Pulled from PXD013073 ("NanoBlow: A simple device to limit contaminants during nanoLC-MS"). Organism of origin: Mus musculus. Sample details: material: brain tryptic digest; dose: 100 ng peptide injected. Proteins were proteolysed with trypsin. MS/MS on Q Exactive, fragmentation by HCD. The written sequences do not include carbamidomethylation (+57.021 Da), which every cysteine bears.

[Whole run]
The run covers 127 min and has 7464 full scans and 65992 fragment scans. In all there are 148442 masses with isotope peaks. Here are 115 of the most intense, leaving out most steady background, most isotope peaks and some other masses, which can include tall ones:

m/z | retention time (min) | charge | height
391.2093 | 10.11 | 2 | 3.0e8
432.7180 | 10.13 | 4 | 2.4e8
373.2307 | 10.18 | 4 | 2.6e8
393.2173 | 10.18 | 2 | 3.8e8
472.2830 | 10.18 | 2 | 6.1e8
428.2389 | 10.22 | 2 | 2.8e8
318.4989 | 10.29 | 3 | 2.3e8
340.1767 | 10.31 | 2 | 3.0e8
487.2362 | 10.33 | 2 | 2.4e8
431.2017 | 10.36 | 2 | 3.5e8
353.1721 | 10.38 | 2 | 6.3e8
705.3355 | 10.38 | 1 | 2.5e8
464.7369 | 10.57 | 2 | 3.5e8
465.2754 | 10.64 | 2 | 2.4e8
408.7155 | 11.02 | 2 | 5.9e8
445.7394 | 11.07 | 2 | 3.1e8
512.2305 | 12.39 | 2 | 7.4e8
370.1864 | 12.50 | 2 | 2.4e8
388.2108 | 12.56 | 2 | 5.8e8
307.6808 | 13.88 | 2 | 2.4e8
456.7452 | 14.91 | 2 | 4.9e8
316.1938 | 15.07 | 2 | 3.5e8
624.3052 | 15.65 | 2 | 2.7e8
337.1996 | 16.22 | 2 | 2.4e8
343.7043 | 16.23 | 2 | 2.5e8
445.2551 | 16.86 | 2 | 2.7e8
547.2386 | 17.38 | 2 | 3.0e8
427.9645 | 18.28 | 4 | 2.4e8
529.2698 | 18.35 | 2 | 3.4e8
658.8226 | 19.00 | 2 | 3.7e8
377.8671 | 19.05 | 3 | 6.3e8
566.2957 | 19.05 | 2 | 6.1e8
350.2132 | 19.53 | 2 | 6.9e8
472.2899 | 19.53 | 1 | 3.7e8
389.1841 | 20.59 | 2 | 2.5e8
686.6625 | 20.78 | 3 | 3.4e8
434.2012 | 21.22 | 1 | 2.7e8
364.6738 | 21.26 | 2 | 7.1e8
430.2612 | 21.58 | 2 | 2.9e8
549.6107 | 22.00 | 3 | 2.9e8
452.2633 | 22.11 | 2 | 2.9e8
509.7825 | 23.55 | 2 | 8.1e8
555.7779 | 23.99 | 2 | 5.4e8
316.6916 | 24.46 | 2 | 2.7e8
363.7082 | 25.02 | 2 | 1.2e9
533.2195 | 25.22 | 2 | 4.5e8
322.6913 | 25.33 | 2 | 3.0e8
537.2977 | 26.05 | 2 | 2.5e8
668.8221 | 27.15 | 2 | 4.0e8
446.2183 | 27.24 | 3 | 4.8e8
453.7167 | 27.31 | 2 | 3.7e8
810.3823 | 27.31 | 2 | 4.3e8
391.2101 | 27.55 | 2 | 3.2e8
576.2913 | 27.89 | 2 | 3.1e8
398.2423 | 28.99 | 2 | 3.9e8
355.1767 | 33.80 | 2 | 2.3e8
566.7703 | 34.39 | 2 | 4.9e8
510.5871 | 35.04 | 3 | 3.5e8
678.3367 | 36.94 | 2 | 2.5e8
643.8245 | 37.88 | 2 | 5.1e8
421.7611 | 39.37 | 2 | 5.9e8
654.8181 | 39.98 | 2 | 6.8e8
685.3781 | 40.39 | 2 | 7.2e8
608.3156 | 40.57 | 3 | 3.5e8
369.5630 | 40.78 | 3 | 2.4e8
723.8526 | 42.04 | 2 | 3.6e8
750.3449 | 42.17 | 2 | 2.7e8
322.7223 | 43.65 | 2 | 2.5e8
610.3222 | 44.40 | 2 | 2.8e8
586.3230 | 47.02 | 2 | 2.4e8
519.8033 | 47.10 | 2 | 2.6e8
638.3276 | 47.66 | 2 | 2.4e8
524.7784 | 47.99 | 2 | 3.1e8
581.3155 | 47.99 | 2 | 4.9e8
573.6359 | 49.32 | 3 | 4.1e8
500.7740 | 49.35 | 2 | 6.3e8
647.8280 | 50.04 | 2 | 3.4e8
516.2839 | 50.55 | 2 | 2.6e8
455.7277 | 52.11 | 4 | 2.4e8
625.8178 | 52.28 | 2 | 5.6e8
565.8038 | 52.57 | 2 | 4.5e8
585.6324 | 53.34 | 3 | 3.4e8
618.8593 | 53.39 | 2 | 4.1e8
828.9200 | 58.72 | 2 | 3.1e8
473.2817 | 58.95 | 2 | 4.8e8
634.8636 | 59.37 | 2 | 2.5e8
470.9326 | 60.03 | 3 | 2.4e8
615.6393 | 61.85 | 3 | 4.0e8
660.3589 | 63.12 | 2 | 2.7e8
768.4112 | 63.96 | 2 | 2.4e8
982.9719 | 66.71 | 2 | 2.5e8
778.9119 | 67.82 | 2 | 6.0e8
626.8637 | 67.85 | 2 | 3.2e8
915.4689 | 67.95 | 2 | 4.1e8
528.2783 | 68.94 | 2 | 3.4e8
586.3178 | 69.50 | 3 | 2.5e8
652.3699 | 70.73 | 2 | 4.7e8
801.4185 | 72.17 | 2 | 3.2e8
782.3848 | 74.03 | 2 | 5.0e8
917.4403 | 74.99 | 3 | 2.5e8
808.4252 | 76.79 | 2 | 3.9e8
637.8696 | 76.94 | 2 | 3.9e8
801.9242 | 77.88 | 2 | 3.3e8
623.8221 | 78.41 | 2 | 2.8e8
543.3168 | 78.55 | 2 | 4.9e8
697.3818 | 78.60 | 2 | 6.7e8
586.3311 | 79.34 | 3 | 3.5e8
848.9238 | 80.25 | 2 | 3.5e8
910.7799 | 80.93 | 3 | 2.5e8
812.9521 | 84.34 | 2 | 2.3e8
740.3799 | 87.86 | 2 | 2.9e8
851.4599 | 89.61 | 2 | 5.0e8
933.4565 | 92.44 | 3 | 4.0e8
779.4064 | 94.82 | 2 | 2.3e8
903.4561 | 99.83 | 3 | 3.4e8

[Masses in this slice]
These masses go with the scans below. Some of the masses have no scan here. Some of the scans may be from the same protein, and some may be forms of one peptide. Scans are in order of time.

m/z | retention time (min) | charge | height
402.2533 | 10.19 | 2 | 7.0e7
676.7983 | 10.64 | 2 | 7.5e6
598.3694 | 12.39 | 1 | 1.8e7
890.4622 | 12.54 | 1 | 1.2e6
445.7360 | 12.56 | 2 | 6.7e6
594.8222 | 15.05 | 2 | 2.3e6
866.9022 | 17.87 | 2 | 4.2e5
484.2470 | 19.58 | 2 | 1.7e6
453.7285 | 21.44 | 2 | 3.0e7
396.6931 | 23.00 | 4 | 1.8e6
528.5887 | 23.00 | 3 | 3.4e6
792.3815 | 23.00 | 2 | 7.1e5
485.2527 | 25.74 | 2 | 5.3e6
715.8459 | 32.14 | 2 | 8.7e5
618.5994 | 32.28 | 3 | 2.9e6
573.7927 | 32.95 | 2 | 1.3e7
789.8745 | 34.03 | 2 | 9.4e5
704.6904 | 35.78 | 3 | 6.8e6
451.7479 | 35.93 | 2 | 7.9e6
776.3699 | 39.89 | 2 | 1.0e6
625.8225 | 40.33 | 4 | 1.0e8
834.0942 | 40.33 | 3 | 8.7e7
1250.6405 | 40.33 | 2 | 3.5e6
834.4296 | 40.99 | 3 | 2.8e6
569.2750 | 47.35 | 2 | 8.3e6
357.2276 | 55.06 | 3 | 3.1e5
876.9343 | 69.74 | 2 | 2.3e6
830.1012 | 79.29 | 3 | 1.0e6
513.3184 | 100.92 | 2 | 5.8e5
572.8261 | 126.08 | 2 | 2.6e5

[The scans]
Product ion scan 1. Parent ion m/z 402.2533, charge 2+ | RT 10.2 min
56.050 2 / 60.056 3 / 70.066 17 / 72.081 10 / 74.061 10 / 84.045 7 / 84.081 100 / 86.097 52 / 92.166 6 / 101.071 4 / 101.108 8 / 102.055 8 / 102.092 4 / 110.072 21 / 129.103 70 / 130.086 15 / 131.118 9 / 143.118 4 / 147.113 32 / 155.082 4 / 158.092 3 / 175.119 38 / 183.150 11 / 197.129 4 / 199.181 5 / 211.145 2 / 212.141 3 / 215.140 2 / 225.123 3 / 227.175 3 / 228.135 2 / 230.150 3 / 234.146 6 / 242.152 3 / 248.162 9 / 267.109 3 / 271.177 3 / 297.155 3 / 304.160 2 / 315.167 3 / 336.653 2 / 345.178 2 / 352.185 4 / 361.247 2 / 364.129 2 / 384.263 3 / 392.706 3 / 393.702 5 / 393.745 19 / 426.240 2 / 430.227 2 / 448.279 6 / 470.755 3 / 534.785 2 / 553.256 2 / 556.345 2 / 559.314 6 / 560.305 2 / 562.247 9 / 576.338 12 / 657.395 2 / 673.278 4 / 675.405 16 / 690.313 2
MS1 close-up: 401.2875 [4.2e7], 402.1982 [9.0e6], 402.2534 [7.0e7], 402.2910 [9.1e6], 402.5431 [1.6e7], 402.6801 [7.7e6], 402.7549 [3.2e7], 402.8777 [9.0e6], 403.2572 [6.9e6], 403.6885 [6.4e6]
Explained peaks:
| m/z | ion |
|---|---|
| 72.081 | imm(V) |
| 74.061 | imm(T) |
| 84.045 | imm(Q-NH3) |
| 84.081 | imm(K-NH3) |
| 86.097 | imm(L/I) |
| 101.071 | imm(Q) |
| 101.108 | a1 |
| 129.103 | y1-H2O |
| 130.086 | y1-NH3 |
| 147.113 | y1 |
| 211.145 | b2-NH3 |
| 230.150 | y2-H2O |
| 248.162 | y2 |
| 297.155 | internal-VQS-H2O |
| 315.167 | internal-VQS |
| 361.247 | y3 |
| 393.745 | p-NH3 2+ |
| 426.240 | b4-NH3 |
| 448.279 | y4 |
| 556.345 | b5 |
| 559.314 | y5-NH3 |
| 576.338 | y5 |
| 657.395 | b6 |
| 675.405 | y6 |
Peptide: KVQSLTK - 99%
Protein: Excitatory amino acid transporter 1 (Slc1a3, P56564)

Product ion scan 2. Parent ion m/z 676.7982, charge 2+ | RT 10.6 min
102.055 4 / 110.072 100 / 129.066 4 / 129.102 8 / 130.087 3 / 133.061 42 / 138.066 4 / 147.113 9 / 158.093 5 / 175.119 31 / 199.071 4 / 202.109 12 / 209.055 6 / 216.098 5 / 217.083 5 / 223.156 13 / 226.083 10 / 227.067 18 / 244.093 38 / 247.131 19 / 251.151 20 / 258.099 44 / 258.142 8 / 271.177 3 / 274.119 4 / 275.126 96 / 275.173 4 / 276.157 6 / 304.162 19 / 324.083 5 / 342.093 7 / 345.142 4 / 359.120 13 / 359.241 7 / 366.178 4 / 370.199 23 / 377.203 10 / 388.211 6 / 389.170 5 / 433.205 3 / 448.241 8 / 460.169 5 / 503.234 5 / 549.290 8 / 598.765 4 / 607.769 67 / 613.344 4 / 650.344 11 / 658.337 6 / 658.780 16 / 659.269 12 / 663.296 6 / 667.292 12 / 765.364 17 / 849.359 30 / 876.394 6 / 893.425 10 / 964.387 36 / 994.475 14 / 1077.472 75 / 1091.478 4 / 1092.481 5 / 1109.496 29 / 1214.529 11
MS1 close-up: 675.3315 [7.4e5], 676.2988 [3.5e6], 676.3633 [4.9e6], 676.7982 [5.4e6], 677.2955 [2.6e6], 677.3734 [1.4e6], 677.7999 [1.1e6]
Explained peaks:
| m/z | ion |
|---|---|
| 102.055 | imm(E) |
| 129.102 | y1-H2O |
| 130.087 | y1-NH3 |
| 147.113 | y1 |
| 216.098 | a2 |
| 226.083 | b2-H2O |
| 227.067 | b2-NH3 |
| 244.093 | b2 |
| 258.142 | y2-H2O |
| 276.157 | y2 |
| 342.093 | b3-NH3 |
| 345.142 | internal-QDT |
| 359.120 | b3 |
| 377.203 | y3 |
| 389.170 | internal-DTTA |
| 448.241 | y4 |
| 460.169 | b4 |
| 549.290 | y5 |
| 650.344 | y6 |
| 765.364 | y7 |
| 876.394 | y8-NH3 |
| 893.425 | y8 |
| 994.475 | y9 |
| 1091.478 | y10-H2O |
| 1092.481 | y10-NH3 |
| 1109.496 | y10 |
Peptide: DQDTQDTTATEK - 99%
Protein: Neurocan core protein (Ncan, P55066)

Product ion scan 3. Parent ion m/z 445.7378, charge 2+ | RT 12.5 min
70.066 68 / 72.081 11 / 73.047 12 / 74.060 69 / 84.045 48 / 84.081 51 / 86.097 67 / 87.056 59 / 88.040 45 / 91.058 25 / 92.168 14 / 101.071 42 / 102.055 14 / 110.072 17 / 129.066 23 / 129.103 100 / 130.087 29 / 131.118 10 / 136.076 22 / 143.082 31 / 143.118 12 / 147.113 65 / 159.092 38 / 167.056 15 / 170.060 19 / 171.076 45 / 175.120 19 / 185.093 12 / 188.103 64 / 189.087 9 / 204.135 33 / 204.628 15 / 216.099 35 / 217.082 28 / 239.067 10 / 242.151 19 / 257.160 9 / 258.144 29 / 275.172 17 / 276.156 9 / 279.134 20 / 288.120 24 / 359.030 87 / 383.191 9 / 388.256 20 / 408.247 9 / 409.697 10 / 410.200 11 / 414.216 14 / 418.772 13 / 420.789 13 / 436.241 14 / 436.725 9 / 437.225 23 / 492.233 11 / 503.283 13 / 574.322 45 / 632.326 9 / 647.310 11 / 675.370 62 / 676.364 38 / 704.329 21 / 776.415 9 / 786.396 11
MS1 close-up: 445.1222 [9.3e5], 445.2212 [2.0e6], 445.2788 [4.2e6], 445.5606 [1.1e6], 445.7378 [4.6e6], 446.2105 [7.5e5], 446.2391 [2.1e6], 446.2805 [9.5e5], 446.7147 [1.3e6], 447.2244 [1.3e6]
Explained peaks:
| m/z | ion |
|---|---|
| 74.060 | imm(T) |
| 84.045 | imm(Q-NH3) |
| 84.081 | imm(K-NH3) |
| 86.097 | imm(L/I) |
| 87.056 | a1 |
| 88.040 | imm(D) |
| 101.071 | imm(Q) |
| 129.103 | y1-H2O |
| 130.087 | y1-NH3 |
| 147.113 | y1 |
| 188.103 | a2 |
| 216.099 | b2 |
| 257.160 | y2-H2O |
| 258.144 | y2-NH3 |
| 275.172 | y2 |
| 288.120 | internal-TAD |
| 388.256 | y3 |
| 436.725 | p-H2O 2+ |
| 437.225 | p-NH3 2+ |
| 503.283 | y4 |
| 574.322 | y5 |
| 675.370 | y6 |
| 776.415 | y7 |
Peptide: NTTADLQK - 99%
Protein: Hepatoma-derived growth factor-related protein 3 (Hdgfl3, Q9JMG7)

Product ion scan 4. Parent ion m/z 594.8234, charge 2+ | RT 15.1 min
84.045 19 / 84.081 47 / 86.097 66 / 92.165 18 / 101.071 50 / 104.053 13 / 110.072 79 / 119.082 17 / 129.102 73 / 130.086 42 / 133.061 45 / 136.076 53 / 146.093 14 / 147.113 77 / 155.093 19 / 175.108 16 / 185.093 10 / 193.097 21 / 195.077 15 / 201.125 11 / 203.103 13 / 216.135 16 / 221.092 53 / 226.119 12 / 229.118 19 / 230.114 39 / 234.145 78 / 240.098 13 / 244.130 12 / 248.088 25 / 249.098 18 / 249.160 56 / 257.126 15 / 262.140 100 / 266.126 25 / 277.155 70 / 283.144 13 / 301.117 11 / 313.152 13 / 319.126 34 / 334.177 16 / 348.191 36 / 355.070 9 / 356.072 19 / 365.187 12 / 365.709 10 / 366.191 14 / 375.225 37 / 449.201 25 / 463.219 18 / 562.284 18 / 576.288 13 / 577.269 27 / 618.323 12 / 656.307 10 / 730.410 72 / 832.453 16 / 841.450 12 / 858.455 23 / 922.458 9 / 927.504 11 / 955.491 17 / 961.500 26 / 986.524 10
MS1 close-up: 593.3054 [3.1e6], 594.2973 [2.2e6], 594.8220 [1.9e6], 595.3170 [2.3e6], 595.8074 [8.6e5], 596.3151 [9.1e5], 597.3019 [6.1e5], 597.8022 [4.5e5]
Explained peaks:
| m/z | ion |
|---|---|
| 84.045 | imm(Q-NH3) |
| 84.081 | imm(K-NH3) |
| 101.071 | imm(Q) |
| 129.102 | y1-H2O |
| 130.086 | y1-NH3 |
| 147.113 | y1 |
| 216.135 | b2 |
| 234.145 | y2 |
| 277.155 | b5-H2O 2+ |
| 618.323 | y6 |
| 858.455 | b8 |
| 927.504 | a9 |
| 955.491 | b9 |
Peptide: KSQQVFAS[Dehydrated]PSK - 65%
Protein: RIKEN cDNA 5031439G07 gene (5031439G07Rik, B1APX2), if the peptide is right

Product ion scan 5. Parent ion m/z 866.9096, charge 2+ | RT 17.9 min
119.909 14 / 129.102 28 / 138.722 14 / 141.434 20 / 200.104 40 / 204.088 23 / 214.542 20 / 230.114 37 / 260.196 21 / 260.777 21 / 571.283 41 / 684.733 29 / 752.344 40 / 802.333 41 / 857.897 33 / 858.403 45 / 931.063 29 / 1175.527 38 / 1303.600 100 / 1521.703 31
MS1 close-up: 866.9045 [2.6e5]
Explained peaks: no ion series assigned
Peptide: no confident match

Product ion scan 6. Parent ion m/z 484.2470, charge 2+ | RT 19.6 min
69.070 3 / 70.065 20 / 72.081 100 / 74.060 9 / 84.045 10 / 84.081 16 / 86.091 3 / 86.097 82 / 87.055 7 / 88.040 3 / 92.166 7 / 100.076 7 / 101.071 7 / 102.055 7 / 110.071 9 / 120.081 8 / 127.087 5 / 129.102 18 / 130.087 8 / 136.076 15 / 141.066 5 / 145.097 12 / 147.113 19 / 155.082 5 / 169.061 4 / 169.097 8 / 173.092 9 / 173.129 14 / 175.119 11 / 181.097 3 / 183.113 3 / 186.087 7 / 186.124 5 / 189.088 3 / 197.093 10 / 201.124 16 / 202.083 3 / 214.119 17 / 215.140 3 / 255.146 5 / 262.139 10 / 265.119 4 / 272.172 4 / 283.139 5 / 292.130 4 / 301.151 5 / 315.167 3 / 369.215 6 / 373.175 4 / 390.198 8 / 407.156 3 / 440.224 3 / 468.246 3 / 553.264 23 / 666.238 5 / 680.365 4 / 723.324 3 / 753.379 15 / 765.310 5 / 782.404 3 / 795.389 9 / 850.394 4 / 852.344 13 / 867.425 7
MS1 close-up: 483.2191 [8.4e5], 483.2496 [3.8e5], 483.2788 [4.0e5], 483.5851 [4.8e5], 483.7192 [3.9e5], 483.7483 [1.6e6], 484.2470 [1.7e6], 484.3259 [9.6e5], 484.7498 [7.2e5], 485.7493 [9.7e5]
Explained peaks:
| m/z | ion |
|---|---|
| 72.081 | imm(V) |
| 74.060 | imm(T) |
| 84.045 | imm(E-H2O) |
| 84.081 | imm(K-NH3) |
| 88.040 | imm(D) |
| 102.055 | imm(E) |
| 129.102 | y1-H2O |
| 130.087 | y1-NH3 |
| 136.076 | imm(Y) |
| 145.097 | a2 |
| 147.113 | y1 |
| 155.082 | b2-H2O |
| 173.092 | b2 |
| 680.365 | y6 |
| 795.389 | y7 |
Peptide: ATDAEYAVK - 70%
Protein: Ribosomal protein S6 kinase alpha-2 (Rps6ka2, Q9WUT3), if the peptide is right

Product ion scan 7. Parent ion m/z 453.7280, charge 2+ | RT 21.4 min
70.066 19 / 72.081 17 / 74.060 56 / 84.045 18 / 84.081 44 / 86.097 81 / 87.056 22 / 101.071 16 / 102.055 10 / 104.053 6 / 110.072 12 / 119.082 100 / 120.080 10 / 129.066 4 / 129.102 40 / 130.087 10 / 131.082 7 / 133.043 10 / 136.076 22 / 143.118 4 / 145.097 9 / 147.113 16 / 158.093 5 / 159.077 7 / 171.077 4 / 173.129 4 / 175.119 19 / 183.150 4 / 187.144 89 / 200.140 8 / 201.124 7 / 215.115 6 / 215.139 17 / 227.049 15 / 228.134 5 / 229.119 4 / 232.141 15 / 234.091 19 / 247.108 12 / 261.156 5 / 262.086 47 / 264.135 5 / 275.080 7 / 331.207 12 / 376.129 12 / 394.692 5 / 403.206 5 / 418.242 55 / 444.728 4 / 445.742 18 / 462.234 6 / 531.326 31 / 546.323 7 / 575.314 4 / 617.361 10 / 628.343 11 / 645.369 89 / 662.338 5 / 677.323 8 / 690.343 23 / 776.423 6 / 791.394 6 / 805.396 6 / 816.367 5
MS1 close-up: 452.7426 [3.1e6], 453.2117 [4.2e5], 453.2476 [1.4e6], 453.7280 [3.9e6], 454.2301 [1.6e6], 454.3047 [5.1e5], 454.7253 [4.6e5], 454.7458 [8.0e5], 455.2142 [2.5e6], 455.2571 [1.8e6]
Explained peaks:
| m/z | ion |
|---|---|
| 72.081 | imm(V) |
| 74.060 | a1 |
| 86.097 | imm(L/I) |
| 87.056 | imm(N) |
| 133.043 | imm(C(cam)) |
| 158.093 | y1-NH3 |
| 173.129 | internal-IS-CO |
| 175.119 | y1 |
| 200.140 | internal-NI-CO |
| 201.124 | internal-IS |
| 215.115 | y2-NH3 |
| 228.134 | internal-NI |
| 232.141 | y2 |
| 234.091 | a2 |
| 262.086 | b2 |
| 275.080 | internal-CN |
| 331.207 | y3 |
| 376.129 | b3 |
| 394.692 | y7-NH3 2+ |
| 403.206 | y7 2+ |
| 418.242 | y4 |
| 531.326 | y5 |
| 628.343 | y6-NH3 |
| 645.369 | y6 |
| 805.396 | y7 |
Peptide: TCNISVGR - 99%
Protein: Phytanoyl-CoA hydroxylase-interacting protein-like (Phyhipl, Q8BGT8) (or a close relative)

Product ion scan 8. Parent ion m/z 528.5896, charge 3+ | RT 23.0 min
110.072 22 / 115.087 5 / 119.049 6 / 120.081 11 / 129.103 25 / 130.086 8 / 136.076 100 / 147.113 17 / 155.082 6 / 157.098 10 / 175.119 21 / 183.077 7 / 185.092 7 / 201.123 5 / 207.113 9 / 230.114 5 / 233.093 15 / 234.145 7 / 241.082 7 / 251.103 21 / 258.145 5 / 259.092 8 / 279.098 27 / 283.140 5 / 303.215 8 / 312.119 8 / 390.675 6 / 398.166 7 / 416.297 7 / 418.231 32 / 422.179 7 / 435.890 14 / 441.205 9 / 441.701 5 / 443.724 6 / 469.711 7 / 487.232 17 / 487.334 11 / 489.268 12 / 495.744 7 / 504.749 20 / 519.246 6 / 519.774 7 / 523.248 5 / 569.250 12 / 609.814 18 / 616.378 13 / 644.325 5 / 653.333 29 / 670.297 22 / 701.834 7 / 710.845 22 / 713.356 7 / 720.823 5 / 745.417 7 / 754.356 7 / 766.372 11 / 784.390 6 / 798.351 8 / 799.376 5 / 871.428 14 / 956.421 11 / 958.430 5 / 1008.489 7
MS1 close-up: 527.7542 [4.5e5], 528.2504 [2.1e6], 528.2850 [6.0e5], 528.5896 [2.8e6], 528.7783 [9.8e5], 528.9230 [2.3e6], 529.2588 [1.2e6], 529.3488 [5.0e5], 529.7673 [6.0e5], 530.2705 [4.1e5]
Explained peaks:
| m/z | ion |
|---|---|
| 110.072 | imm(H) |
| 129.103 | y1-H2O |
| 130.086 | y1-NH3 |
| 136.076 | imm(Y) |
| 147.113 | y1 |
| 157.098 | internal-SP-CO |
| 185.092 | internal-SP |
| 234.145 | y2 |
| 251.103 | a2 |
| 279.098 | b2 |
| 418.231 | y4 |
| 435.890 | y13 3+ |
| 489.268 | y5 |
| 495.744 | y10-H2O 2+ |
| 504.749 | y10 2+ |
| 609.814 | y12 2+ |
| 644.325 | y13-H2O 2+ |
| 653.333 | y13 2+ |
| 701.834 | y14-H2O 2+ |
| 710.845 | y14 2+ |
| 713.356 | y7 |
| 784.390 | y8 |
| 871.428 | y9 |
| 958.430 | b9 |
| 1008.489 | y10 |
Peptide: YDSPLHSASHAPSSK - 99%
Protein: Actin-binding LIM protein 1 (Ablim1, Q8K4G5)

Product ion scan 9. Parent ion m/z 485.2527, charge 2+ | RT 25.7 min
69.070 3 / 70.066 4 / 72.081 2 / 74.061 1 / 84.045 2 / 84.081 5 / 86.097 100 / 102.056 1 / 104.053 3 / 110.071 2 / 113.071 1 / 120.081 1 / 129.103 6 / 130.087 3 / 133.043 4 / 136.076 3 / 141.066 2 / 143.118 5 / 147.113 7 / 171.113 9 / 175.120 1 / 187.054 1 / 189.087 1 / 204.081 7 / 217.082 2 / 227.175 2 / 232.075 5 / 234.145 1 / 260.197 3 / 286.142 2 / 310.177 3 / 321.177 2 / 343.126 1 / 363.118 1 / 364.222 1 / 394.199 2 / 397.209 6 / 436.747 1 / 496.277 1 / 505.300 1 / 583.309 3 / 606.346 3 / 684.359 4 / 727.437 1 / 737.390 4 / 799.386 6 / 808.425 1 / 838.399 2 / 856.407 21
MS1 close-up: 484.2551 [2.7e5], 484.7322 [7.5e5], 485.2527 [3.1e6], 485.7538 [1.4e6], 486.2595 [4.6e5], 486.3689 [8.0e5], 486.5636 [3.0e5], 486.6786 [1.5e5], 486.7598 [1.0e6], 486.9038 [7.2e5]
Explained peaks:
| m/z | ion |
|---|---|
| 72.081 | imm(V) |
| 74.061 | imm(T) |
| 84.081 | imm(K-NH3) |
| 86.097 | imm(L/I) |
| 129.103 | y1-H2O |
| 130.087 | y1-NH3 |
| 136.076 | imm(Y) |
| 143.118 | a2 |
| 147.113 | y1 |
| 171.113 | b2 |
| 189.087 | internal-TS |
| 217.082 | internal-DT |
| 286.142 | b3 |
| 310.177 | y2 |
| 397.209 | y3 |
| 496.277 | y4 |
| 583.309 | y5 |
| 684.359 | y6 |
| 799.386 | y7 |
| 838.399 | y8-H2O |
| 856.407 | y8 |
Peptide: IGDTSVSYK - 99%
Protein: Lamin-B1 (Lmnb1, P14733)

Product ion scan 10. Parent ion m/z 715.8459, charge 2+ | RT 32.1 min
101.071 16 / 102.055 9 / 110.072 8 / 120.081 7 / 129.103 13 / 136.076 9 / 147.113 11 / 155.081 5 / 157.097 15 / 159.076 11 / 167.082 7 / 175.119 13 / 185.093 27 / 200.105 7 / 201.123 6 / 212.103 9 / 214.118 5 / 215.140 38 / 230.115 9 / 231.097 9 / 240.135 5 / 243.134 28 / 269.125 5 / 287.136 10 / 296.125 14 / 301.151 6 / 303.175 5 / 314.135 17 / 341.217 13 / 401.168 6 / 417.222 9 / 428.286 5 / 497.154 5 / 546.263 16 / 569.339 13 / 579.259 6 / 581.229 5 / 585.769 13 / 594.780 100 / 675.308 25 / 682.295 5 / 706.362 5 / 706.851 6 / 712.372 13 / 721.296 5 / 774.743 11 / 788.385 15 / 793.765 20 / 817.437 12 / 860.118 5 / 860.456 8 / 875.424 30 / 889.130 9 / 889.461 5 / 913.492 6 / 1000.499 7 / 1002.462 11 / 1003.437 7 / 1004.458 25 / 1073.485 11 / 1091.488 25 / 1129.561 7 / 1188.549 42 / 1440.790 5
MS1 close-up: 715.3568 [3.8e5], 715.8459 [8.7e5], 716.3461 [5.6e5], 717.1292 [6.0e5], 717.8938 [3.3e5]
Explained peaks:
| m/z | ion |
|---|---|
| 101.071 | imm(Q) |
| 102.055 | imm(E) |
| 157.097 | internal-PS-CO |
| 167.082 | internal-PS-H2O |
| 175.119 | y1 |
| 185.093 | internal-PS |
| 201.123 | internal-SL |
| 215.140 | a2 |
| 243.134 | b2 |
| 296.125 | internal-EPS-H2O |
| 303.175 | y2 |
| 314.135 | internal-EPS |
| 401.168 | internal-PSES |
| 417.222 | y3 |
| 546.263 | y4 |
| 585.769 | y10-H2O 2+ |
| 594.780 | y10 2+ |
| 675.308 | y5 |
| 788.385 | y6 |
| 875.424 | y7 |
| 1004.458 | y8 |
| 1073.485 | y9-H2O |
| 1091.488 | y9 |
| 1188.549 | y10 |
Peptide: LEPSESLEENQR - 99%
Protein: Neurofibromin (Nf1, Q04690)

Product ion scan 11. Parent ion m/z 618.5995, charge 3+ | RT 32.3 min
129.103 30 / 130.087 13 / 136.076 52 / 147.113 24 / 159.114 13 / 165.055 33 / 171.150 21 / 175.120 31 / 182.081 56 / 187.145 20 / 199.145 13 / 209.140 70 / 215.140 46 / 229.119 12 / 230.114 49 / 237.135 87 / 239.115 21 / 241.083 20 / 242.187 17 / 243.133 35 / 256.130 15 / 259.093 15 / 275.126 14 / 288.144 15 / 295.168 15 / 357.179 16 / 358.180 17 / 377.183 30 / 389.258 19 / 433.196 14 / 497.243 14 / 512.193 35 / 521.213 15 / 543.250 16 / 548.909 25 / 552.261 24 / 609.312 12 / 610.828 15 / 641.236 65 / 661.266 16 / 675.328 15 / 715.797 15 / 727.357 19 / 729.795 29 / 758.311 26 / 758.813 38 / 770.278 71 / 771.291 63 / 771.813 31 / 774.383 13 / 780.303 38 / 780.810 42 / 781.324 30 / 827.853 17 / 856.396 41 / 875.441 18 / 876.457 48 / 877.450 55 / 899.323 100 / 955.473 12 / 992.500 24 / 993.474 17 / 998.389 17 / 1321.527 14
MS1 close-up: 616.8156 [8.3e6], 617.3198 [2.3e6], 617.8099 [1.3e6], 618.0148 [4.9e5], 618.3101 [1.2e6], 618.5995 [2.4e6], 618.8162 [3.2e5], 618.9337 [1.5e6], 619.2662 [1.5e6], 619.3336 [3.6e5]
Explained peaks:
| m/z | ion |
|---|---|
| 136.076 | imm(Y) |
| 182.081 | y1 |
| 187.145 | internal-TI-CO |
| 209.140 | a2 |
| 215.140 | internal-TI |
| 229.119 | internal-EV |
| 237.135 | b2 |
| 239.115 | internal-HT |
| 241.083 | internal-EE-H2O |
| 259.093 | internal-EE |
| 275.126 | internal-HH |
| 295.168 | y2 |
| 433.196 | internal-GHHT |
| 512.193 | b4 |
| 641.236 | b5 |
| 661.266 | b11 2+ |
| 727.357 | y6 |
| 729.795 | b12 2+ |
| 770.278 | b6 |
| 780.303 | b13 2+ |
| 780.810 | b13 2+ 13C |
| 827.853 | b14-H2O 2+ |
| 856.396 | y7 |
| 899.323 | b7 |
| 955.473 | y8 |
| 998.389 | b8 |
| 1321.527 | b11 |
Peptide: HVCDEEEVEGHHTIY - 99%
Protein: Electrogenic sodium bicarbonate cotransporter 1 (Slc4a4, O88343)

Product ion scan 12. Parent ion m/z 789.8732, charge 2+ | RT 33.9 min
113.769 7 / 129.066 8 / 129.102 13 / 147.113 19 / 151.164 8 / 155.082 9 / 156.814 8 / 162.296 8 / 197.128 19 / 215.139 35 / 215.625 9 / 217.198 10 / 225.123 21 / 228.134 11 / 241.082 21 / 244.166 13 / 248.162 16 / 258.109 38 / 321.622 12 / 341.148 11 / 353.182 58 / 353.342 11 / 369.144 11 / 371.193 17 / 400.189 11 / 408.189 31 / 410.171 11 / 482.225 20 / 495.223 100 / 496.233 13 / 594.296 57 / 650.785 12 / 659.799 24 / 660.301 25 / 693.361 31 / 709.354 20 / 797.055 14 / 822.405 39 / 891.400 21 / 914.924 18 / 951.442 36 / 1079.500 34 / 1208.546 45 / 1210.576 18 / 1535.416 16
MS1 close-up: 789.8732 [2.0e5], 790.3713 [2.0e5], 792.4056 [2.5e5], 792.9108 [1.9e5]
Explained peaks:
| m/z | ion |
|---|---|
| 129.102 | y1-H2O |
| 147.113 | y1 |
| 215.139 | a2 |
| 225.123 | b2-H2O |
| 248.162 | y2 |
| 258.109 | internal-QE |
| 353.182 | b3-H2O |
| 371.193 | b3 |
| 408.189 | y3 |
| 482.225 | b4-H2O |
| 495.223 | y4 |
| 594.296 | y5 |
| 659.799 | y11-H2O 2+ |
| 660.301 | y11-NH3 2+ |
| 693.361 | y6 |
| 822.405 | y7 |
| 951.442 | y8 |
| 1079.500 | y9 |
| 1208.546 | y10 |
Peptide: ELQEQEEVVSCTK - 99%
Protein: Early endosome antigen 1 (Eea1, Q8BL66)

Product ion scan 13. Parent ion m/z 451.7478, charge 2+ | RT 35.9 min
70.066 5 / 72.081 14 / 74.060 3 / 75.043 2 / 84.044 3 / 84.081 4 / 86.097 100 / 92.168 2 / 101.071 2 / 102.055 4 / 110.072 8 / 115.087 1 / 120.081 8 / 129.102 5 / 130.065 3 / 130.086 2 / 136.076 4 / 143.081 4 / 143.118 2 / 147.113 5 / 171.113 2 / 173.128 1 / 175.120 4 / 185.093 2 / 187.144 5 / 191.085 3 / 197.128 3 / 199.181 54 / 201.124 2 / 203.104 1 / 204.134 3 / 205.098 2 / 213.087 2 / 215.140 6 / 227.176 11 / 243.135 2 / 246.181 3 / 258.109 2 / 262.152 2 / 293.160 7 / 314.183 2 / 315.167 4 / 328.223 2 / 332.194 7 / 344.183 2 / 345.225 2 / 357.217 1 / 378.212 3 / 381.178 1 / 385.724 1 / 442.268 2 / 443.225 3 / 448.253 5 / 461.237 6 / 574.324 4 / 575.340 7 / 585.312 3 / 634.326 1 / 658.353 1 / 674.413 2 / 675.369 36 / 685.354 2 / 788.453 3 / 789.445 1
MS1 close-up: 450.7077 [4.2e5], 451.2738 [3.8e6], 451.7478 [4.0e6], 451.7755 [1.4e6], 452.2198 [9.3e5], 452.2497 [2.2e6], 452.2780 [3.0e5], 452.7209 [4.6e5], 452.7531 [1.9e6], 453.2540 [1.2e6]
Explained peaks:
| m/z | ion |
|---|---|
| 84.044 | imm(E-H2O) |
| 84.081 | imm(K-NH3) |
| 86.097 | imm(L/I) |
| 101.071 | imm(Q) |
| 102.055 | imm(E) |
| 129.102 | y1-H2O |
| 130.086 | y1-NH3 |
| 147.113 | y1 |
| 173.128 | a2 |
| 201.124 | b2 |
| 314.183 | y3-H2O |
| 315.167 | y3-NH3 |
| 332.194 | y3 |
| 442.268 | b4 |
| 443.225 | y4-H2O |
| 461.237 | y4 |
| 574.324 | y5 |
| 685.354 | y6-NH3 |
Peptide: SLQIEGQK - 90%
Protein: Rho GTPase-activating protein 20 (Arhgap20, Q6IFT4)

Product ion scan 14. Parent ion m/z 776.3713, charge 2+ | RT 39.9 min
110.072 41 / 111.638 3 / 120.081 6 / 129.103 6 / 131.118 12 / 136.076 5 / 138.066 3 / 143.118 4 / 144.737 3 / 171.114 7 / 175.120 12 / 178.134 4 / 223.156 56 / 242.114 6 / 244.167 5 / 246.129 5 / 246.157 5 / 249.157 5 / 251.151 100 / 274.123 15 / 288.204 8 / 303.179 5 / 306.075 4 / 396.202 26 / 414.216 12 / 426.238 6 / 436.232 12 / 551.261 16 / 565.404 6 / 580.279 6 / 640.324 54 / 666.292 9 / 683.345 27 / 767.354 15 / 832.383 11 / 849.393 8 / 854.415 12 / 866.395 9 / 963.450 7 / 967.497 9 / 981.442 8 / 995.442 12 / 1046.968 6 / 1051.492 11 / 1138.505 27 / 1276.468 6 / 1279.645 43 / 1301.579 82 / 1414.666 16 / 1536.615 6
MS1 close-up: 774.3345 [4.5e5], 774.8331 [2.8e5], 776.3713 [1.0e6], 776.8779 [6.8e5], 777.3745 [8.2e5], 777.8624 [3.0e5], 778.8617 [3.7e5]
Explained peaks:
| m/z | ion |
|---|---|
| 110.072 | imm(H) |
| 120.081 | imm(F) |
| 136.076 | imm(Y) |
| 175.120 | y1 |
| 223.156 | a2 |
| 251.151 | b2 |
| 396.202 | b3-H2O |
| 414.216 | b3 |
| 436.232 | y3 |
| 551.261 | y4 |
| 666.292 | y5 |
| 767.354 | p-H2O 2+ |
| 866.395 | y7 |
| 1051.492 | y9 |
| 1138.505 | y10 |
| 1301.579 | y11 |
| 1414.666 | y12 |
Peptide: HLYSANTVDDFNR - 99%
Protein: A-type potassium channel modulatory protein DPP6 (Dpp6, Q9Z218)

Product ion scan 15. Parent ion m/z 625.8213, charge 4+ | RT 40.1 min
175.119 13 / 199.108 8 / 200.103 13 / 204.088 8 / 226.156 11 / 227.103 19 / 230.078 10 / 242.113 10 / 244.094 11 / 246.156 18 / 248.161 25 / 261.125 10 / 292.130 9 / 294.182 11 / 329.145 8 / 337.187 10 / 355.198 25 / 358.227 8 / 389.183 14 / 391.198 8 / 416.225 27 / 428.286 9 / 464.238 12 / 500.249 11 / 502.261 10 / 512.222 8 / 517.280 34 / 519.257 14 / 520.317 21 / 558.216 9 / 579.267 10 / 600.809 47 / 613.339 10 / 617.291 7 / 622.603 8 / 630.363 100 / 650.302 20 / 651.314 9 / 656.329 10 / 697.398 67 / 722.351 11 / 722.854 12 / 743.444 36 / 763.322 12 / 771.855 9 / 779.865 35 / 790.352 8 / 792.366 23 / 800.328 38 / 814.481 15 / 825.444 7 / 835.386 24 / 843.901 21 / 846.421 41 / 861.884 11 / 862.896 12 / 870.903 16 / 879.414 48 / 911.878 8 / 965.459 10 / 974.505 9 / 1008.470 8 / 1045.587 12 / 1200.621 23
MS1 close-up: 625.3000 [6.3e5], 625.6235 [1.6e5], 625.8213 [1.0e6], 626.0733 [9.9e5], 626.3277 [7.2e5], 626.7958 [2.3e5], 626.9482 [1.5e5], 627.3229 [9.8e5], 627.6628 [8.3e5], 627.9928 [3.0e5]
Explained peaks:
| m/z | ion |
|---|---|
| 199.108 | internal-EP-CO |
| 200.103 | internal-AQ |
| 226.156 | b2 |
| 227.103 | internal-EP |
| 230.078 | internal-DN |
| 244.094 | internal-QD |
| 248.161 | y2 |
| 261.125 | internal-PY |
| 292.130 | internal-YQ |
| 337.187 | internal-PEK-H2O |
| 355.198 | internal-PEK |
| 389.183 | internal-PYQ |
| 464.238 | y4 |
| 500.249 | b4-NH3 |
| 517.280 | b4 |
| 579.267 | y5 |
| 600.809 | y11 2+ |
| 613.339 | b5-NH3 |
| 630.363 | b5 |
| 650.302 | y6 |
| 656.329 | y12-H2O 2+ |
| 722.351 | y13 2+ |
| 722.854 | y13 2+ 13C |
| 743.444 | b6 |
| 779.865 | y14 2+ |
| 814.481 | b7 |
| 835.386 | y15-NH3 2+ |
| 843.901 | y15 2+ |
| 846.421 | y8 |
| 870.903 | y16-NH3 2+ |
| 879.414 | y16 2+ |
| 974.505 | y9 |
| 1200.621 | y11 |
Peptide: KPYQLIAQDNEPEKPVADSETK - 99%
Protein: Excitatory amino acid transporter 1 (Slc1a3, P56564)

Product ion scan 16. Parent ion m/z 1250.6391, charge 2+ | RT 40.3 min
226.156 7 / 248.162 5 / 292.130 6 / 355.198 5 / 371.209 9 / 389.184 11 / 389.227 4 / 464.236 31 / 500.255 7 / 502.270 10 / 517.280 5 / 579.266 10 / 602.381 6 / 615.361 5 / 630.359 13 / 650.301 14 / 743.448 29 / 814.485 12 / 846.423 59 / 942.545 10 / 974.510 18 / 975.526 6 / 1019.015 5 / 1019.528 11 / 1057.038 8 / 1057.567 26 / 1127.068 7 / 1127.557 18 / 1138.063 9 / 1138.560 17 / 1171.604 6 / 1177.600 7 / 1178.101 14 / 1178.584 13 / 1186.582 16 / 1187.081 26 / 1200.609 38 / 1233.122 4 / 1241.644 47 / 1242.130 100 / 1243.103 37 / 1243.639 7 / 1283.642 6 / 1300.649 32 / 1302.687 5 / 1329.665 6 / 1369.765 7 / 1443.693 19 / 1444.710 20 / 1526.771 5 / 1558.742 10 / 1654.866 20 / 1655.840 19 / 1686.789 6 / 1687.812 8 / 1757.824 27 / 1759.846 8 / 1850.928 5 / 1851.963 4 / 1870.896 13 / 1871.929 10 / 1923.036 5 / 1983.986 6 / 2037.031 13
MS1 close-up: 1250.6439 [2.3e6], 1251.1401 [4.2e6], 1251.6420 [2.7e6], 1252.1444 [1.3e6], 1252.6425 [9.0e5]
Same neutral mass as scan 15, in a different charge state and at about the same time. Shared peaks include scan 15's b7, y2, y4, y5, y6, y8, y9 and y11.
Explained peaks:
| m/z | ion |
|---|---|
| 226.156 | b2 |
| 248.162 | y2 |
| 292.130 | internal-YQ |
| 355.198 | internal-PEK |
| 371.209 | b3-H2O |
| 389.184 | internal-PYQ |
| 464.236 | y4 |
| 500.255 | b4-NH3 |
| 502.270 | internal-PYQL |
| 517.280 | b4 |
| 579.266 | y5 |
| 630.359 | b5 |
| 650.301 | y6 |
| 743.448 | b6 |
| 814.485 | b7 |
| 846.423 | y8 |
| 942.545 | b8 |
| 974.510 | y9 |
| 1019.015 | b18 2+ |
| 1057.567 | b9 |
| 1127.068 | b20 2+ |
| 1138.063 | y20 2+ |
| 1138.560 | y20 2+ 13C |
| 1171.604 | b10 |
| 1177.600 | b21 2+ |
| 1178.101 | b21 2+ 13C |
| 1186.582 | y21 2+ |
| 1187.081 | y21 2+ 13C |
| 1200.609 | y11 |
| 1241.644 | p-H2O 2+ |
| 1242.130 | p-NH3 2+ |
| 1283.642 | b11-NH3 |
| 1300.649 | b11 |
| 1329.665 | y12 |
| 1443.693 | y13 |
| 1526.771 | b13 |
| 1558.742 | y14 |
| 1654.866 | b14 |
| 1686.789 | y15 |
| 1757.824 | y16 |
| 1850.928 | b16 |
| 1870.896 | y17 |
| 1983.986 | y18 |
| 2037.031 | b18 |
Peptide: KPYQLIAQDNEPEKPVADSETK - 99%
Protein: Excitatory amino acid transporter 1 (Slc1a3, P56564)

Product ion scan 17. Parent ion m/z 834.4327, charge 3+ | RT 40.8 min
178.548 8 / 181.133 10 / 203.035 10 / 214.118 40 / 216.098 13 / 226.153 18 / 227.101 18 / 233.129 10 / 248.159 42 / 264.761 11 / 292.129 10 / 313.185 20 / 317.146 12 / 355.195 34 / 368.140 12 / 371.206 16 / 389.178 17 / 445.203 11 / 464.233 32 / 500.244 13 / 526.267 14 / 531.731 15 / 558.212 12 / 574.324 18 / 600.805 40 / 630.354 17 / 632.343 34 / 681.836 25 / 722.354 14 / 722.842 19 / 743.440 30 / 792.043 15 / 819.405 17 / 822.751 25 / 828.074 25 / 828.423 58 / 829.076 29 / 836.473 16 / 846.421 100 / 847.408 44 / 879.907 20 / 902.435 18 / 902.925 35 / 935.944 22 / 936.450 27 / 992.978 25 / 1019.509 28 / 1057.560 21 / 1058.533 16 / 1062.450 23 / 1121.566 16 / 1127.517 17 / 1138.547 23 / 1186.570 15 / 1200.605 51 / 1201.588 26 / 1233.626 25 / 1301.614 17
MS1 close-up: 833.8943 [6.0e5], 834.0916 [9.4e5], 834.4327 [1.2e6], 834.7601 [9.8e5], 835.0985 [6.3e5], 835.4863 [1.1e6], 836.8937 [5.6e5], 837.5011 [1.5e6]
Against scan 16, this peptide measures about 1.01 Da heavier. The peaks in common include scan 16's b2, b5, b6, b9, y2, y4, y8 and y11. Shifted by that mass, divided by the ion's charge: scan 16's b18 2+ to 1019.509, y20 2+ to 1138.547.
Explained peaks:
| m/z | ion |
|---|---|
| 226.153 | b2 |
| 227.101 | internal-EP |
| 248.159 | y2 |
| 292.129 | internal-YQ |
| 313.185 | internal-IAQ |
| 317.146 | y6-NH3 2+ |
| 355.195 | internal-PEK |
| 371.206 | b3-H2O |
| 389.178 | internal-PYQ |
| 464.233 | y4 |
| 500.244 | b4-NH3 |
| 600.805 | y11 2+ |
| 630.354 | b5 |
| 722.842 | y13 2+ |
| 743.440 | b6 |
| 819.405 | b14-H2O 2+ |
| 828.423 | b14 2+ |
| 846.421 | y8 |
| 879.907 | y16 2+ |
| 936.450 | y17 2+ |
| 992.978 | y18 2+ |
| 1019.509 | b18 2+ |
| 1057.560 | b9 |
| 1138.547 | y20 2+ |
| 1200.605 | y11 |
| 1301.614 | b11 |
Peptide: KPYQLIAQDN[Deamidated]EPEKPVADSETK - 75%; alternatively KPYQLIAQ[Deamidated]DNEPEKPVADSETK - 10%
Too few site-determining ions to place the modification firmly.
Protein: Excitatory amino acid transporter 1 (Slc1a3, P56564)

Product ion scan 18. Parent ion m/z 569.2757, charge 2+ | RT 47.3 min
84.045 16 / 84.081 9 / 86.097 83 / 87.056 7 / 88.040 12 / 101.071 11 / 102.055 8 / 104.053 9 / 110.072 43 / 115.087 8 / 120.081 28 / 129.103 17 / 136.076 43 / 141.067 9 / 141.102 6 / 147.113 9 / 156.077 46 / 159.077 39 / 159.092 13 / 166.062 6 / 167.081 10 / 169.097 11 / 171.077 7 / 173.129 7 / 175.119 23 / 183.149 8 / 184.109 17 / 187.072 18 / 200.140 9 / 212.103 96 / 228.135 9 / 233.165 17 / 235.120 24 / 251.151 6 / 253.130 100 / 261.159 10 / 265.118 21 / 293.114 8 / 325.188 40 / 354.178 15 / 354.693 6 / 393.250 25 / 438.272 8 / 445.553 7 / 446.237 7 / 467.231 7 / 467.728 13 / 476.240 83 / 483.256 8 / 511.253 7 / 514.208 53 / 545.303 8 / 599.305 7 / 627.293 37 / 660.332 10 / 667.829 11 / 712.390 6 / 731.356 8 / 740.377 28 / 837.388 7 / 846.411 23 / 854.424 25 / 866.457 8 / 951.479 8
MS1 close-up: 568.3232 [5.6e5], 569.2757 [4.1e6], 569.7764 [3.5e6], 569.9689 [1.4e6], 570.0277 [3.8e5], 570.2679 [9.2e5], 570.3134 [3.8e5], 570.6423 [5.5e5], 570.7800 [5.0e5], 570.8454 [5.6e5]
Explained peaks:
| m/z | ion |
|---|---|
| 84.045 | imm(Q-NH3) |
| 84.081 | imm(K-NH3) |
| 86.097 | imm(L/I) |
| 87.056 | imm(N) |
| 88.040 | imm(D) |
| 101.071 | imm(Q) |
| 120.081 | imm(F) |
| 129.103 | y1-H2O |
| 147.113 | y1 |
| 233.165 | a2 |
| 261.159 | b2 |
| 446.237 | y4 |
| 545.303 | y5 |
| 660.332 | y6 |
Peptide: LFCGDVGQNK - 45%; alternatively IFCGDVGQNK - 45%
Leucine and isoleucine cannot be told apart here.
Protein: HHIP-like protein 1 (Hhipl1, Q14DK5) (or a close relative)

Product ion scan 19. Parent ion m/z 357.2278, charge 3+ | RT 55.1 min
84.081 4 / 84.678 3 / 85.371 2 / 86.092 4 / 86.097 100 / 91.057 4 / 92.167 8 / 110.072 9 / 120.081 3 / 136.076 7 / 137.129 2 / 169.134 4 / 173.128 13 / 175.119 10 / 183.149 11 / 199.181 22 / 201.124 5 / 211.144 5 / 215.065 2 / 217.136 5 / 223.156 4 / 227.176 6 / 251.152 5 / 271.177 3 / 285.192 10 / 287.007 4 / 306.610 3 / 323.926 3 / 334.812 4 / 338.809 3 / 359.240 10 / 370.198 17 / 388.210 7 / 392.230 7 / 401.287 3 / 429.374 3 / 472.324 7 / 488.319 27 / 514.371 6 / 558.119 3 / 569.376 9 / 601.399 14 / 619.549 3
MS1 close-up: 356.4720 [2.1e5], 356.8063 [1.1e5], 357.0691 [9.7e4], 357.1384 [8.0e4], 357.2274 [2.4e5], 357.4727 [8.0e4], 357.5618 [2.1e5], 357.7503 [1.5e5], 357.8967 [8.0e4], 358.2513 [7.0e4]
Explained peaks:
| m/z | ion |
|---|---|
| 86.097 | imm(L/I) |
| 175.119 | y1 |
| 251.152 | b4 2+ |
| 271.177 | y2-NH3 |
| 285.192 | y5 2+ |
| 401.287 | y3 |
| 472.324 | y4 |
| 569.376 | y5 |
Peptide: TRRSPALLR - 80%; alternatively HIHIPLLAR - 10%
The fragments do not clearly separate these candidates.
Protein: Cytochrome b-c1 complex subunit 1, mitochondrial (Uqcrc1, Q9CZ13), if the peptide is right

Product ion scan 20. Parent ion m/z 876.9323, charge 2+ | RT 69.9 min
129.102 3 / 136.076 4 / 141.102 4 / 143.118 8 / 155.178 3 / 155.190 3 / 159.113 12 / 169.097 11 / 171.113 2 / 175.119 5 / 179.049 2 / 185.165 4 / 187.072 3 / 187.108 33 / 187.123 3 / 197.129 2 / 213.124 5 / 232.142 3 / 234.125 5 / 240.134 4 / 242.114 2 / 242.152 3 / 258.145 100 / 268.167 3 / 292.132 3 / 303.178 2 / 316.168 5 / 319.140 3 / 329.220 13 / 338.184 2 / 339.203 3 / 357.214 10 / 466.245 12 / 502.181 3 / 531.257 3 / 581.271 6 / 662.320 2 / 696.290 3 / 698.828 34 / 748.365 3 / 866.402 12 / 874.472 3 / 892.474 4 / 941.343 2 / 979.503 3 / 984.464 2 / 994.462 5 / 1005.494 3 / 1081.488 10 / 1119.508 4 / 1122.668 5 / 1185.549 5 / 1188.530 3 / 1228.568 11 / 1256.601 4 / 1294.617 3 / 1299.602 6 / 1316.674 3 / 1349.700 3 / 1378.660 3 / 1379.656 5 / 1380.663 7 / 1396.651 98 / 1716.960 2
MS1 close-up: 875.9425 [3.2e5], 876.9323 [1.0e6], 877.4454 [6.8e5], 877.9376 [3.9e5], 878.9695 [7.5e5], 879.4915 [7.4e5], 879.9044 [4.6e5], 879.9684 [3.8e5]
Explained peaks:
| m/z | ion |
|---|---|
| 136.076 | imm(Y) |
| 143.118 | internal-VA-CO |
| 159.113 | a2 |
| 169.097 | b2-H2O |
| 171.113 | internal-VA |
| 175.119 | y1 |
| 187.108 | b2 |
| 197.129 | internal-VP |
| 240.134 | b3-H2O |
| 258.145 | b3 |
| 268.167 | internal-AVP |
| 292.132 | internal-YGA |
| 303.178 | y3 |
| 316.168 | internal-PAF |
| 329.220 | a4 |
| 339.203 | b4-H2O |
| 357.214 | b4 |
| 466.245 | y4 |
| 531.257 | internal-PAFSQ |
| 581.271 | y5 |
| 696.290 | y6 |
| 698.828 | y13 2+ |
| 748.365 | y14 2+ |
| 866.402 | y8 |
| 994.462 | y9 |
| 1081.488 | y10 |
| 1228.568 | y11 |
| 1299.602 | y12 |
| 1396.651 | y13 |
Peptide: SVAVPAFSQGLDDYGAR - 99%
Protein: BAR/IMD domain-containing adapter protein 2 (Baiap2, Q8BKX1)

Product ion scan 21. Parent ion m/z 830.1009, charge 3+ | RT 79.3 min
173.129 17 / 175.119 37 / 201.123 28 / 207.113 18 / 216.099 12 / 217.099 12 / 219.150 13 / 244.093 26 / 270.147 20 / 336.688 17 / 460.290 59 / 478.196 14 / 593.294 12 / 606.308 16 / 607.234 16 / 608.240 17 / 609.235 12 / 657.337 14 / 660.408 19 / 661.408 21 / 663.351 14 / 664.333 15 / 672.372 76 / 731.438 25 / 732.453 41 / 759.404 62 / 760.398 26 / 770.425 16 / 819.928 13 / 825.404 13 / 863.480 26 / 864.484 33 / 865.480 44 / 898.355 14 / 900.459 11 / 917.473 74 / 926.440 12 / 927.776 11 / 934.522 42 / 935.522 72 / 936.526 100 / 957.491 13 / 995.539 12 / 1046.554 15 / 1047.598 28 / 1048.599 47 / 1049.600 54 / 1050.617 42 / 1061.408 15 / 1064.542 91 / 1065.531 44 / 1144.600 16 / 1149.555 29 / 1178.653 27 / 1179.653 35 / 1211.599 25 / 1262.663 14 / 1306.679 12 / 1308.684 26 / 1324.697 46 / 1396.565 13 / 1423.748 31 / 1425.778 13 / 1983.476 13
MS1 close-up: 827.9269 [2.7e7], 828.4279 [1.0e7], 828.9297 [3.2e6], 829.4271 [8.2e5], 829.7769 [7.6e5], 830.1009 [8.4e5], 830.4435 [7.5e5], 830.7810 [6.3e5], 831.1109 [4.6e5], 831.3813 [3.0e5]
Explained peaks:
| m/z | ion |
|---|---|
| 173.129 | a2 |
| 175.119 | y1 |
| 201.123 | b2 |
| 270.147 | b3-H2O |
| 336.688 | y6 2+ |
| 460.290 | y4 |
| 606.308 | b11 2+ |
| 672.372 | y6 |
| 759.404 | y7 |
| 770.425 | b7 |
| 900.459 | y9-NH3 |
| 917.473 | y9 |
| 1064.542 | y10 |
| 1065.531 | b10-NH3 |
| 1211.599 | b11 |
| 1306.679 | b12-H2O |
| 1324.697 | b12 |
| 1423.748 | b13 |
Peptide: VTSVVFHPSQELVFSASPDATIR as its M+1 isotope - 90%
Protein: Pre-mRNA-processing factor 19 (Prpf19, Q99KP6)

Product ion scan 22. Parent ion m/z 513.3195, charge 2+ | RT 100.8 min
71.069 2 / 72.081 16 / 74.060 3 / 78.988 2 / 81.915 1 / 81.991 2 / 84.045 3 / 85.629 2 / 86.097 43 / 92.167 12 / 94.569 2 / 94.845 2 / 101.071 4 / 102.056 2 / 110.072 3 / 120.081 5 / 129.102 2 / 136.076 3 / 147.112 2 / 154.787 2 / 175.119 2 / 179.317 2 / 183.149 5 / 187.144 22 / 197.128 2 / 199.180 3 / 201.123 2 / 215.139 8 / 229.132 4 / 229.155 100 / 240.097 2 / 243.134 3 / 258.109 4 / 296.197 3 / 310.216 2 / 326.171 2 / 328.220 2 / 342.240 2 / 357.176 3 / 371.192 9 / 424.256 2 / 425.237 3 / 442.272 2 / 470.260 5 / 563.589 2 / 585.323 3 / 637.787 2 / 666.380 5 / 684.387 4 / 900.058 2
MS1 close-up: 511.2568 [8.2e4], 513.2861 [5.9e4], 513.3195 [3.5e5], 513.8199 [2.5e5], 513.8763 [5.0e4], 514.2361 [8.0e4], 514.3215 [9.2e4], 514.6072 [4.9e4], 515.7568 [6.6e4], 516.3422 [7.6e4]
Explained peaks:
| m/z | ion |
|---|---|
| 72.081 | imm(V) |
| 74.060 | a1 |
| 84.045 | imm(E-H2O) |
| 86.097 | imm(L/I) |
| 101.071 | imm(Q) |
| 102.056 | imm(E) |
| 187.144 | a2 |
| 197.128 | b2-H2O |
| 215.139 | b2 |
| 229.155 | y2 |
| 240.097 | internal-EQ-H2O |
| 243.134 | internal-LE |
| 258.109 | internal-EQ |
| 310.216 | b3-H2O |
| 328.220 | b3 |
| 342.240 | y3 |
| 357.176 | internal-EQV |
| 371.192 | internal-LEQ |
| 470.260 | internal-LEQV |
| 585.323 | b5 |
| 666.380 | b6-H2O |
| 684.387 | b6 |
Peptide: TILEQVLPI - 99%
Protein: DnaJ homolog subfamily B member 1 (Dnajb1, Q9QYJ3)

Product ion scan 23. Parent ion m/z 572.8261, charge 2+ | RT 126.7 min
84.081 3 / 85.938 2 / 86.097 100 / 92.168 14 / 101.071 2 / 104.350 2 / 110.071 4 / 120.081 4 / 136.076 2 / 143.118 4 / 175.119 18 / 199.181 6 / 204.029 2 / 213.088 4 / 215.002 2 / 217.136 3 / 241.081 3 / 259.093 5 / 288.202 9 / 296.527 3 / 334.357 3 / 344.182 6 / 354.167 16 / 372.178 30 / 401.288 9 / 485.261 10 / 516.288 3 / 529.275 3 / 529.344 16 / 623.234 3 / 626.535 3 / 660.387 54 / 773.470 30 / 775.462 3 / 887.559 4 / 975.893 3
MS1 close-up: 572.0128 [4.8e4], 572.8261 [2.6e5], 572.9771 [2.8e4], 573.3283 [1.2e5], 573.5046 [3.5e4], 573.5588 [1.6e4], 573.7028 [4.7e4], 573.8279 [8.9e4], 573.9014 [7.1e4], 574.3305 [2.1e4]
Explained peaks:
| m/z | ion |
|---|---|
| 86.097 | imm(L/I) |
| 175.119 | y1 |
| 241.081 | internal-Q[Deamidated]E-H2O |
| 259.093 | internal-Q[Deamidated]E |
| 288.202 | y2 |
| 344.182 | a3 |
| 354.167 | b3-H2O |
| 372.178 | b3 |
| 485.261 | b4 |
| 516.288 | y8 2+ |
| 660.387 | y5 |
| 773.470 | y6 |
Peptide: LQ[Deamidated]ELESRLR - 50%
Protein: Nesprin-2 (Syne2, Q6ZWQ0), if the peptide is right

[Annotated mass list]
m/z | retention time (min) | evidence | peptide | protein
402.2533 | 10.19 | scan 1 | KVQSLTK | Slc1a3
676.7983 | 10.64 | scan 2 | DQDTQDTTATEK | Ncan
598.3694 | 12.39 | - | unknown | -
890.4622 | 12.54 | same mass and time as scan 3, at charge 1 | NTTADLQK | Hdgfl3
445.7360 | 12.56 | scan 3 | NTTADLQK | Hdgfl3
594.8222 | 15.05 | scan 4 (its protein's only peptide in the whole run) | KSQQVFAS[Dehydrated]PSK (uncertain) | RIKEN cDNA 5031439G07 gene (B1APX2), if the peptide is right (rests on one peptide)
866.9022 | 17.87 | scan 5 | unknown | -
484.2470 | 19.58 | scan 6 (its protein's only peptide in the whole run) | ATDAEYAVK (uncertain) | Rps6ka2, if the peptide is right (rests on one peptide)
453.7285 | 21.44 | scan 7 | TCNISVGR | Phyhipl (or a close relative)
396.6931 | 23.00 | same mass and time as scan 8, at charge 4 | YDSPLHSASHAPSSK | Ablim1
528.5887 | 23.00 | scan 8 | YDSPLHSASHAPSSK | Ablim1
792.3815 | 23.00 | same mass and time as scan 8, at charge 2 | YDSPLHSASHAPSSK | Ablim1
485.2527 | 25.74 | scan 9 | IGDTSVSYK | Lmnb1
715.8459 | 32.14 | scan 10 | LEPSESLEENQR | Nf1
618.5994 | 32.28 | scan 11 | HVCDEEEVEGHHTIY | Slc4a4
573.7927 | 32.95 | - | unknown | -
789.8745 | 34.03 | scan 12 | ELQEQEEVVSCTK | Eea1
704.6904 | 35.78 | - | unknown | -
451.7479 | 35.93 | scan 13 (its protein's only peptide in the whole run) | SLQIEGQK | Arhgap20 (rests on one peptide)
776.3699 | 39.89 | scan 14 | HLYSANTVDDFNR | Dpp6
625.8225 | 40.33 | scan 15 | KPYQLIAQDNEPEKPVADSETK | Slc1a3
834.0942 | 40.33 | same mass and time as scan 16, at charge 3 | KPYQLIAQDNEPEKPVADSETK | Slc1a3
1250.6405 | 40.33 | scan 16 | KPYQLIAQDNEPEKPVADSETK | Slc1a3
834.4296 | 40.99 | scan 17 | KPYQLIAQDN[Deamidated]EPEKPVADSETK (site uncertain) | Slc1a3
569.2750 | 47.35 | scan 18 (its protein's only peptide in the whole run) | LFCGDVGQNK (I or L uncertain) | Hhipl1 (or a close relative) (rests on one peptide)
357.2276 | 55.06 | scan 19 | TRRSPALLR (uncertain) | Uqcrc1, if the peptide is right
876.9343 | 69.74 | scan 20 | SVAVPAFSQGLDDYGAR | Baiap2
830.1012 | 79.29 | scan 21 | VTSVVFHPSQELVFSASPDATIR as its M+1 isotope | Prpf19
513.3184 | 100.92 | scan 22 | TILEQVLPI | Dnajb1
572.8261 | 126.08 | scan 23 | LQ[Deamidated]ELESRLR (only a guess) | Syne2, if the peptide is right

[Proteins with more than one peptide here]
- Scans 1, 15, 16 and 17: 2 peptides of Excitatory amino acid transporter 1 (Slc1a3, P56564). These scans cover residues 32-38 and 521-542 of its 543 residues.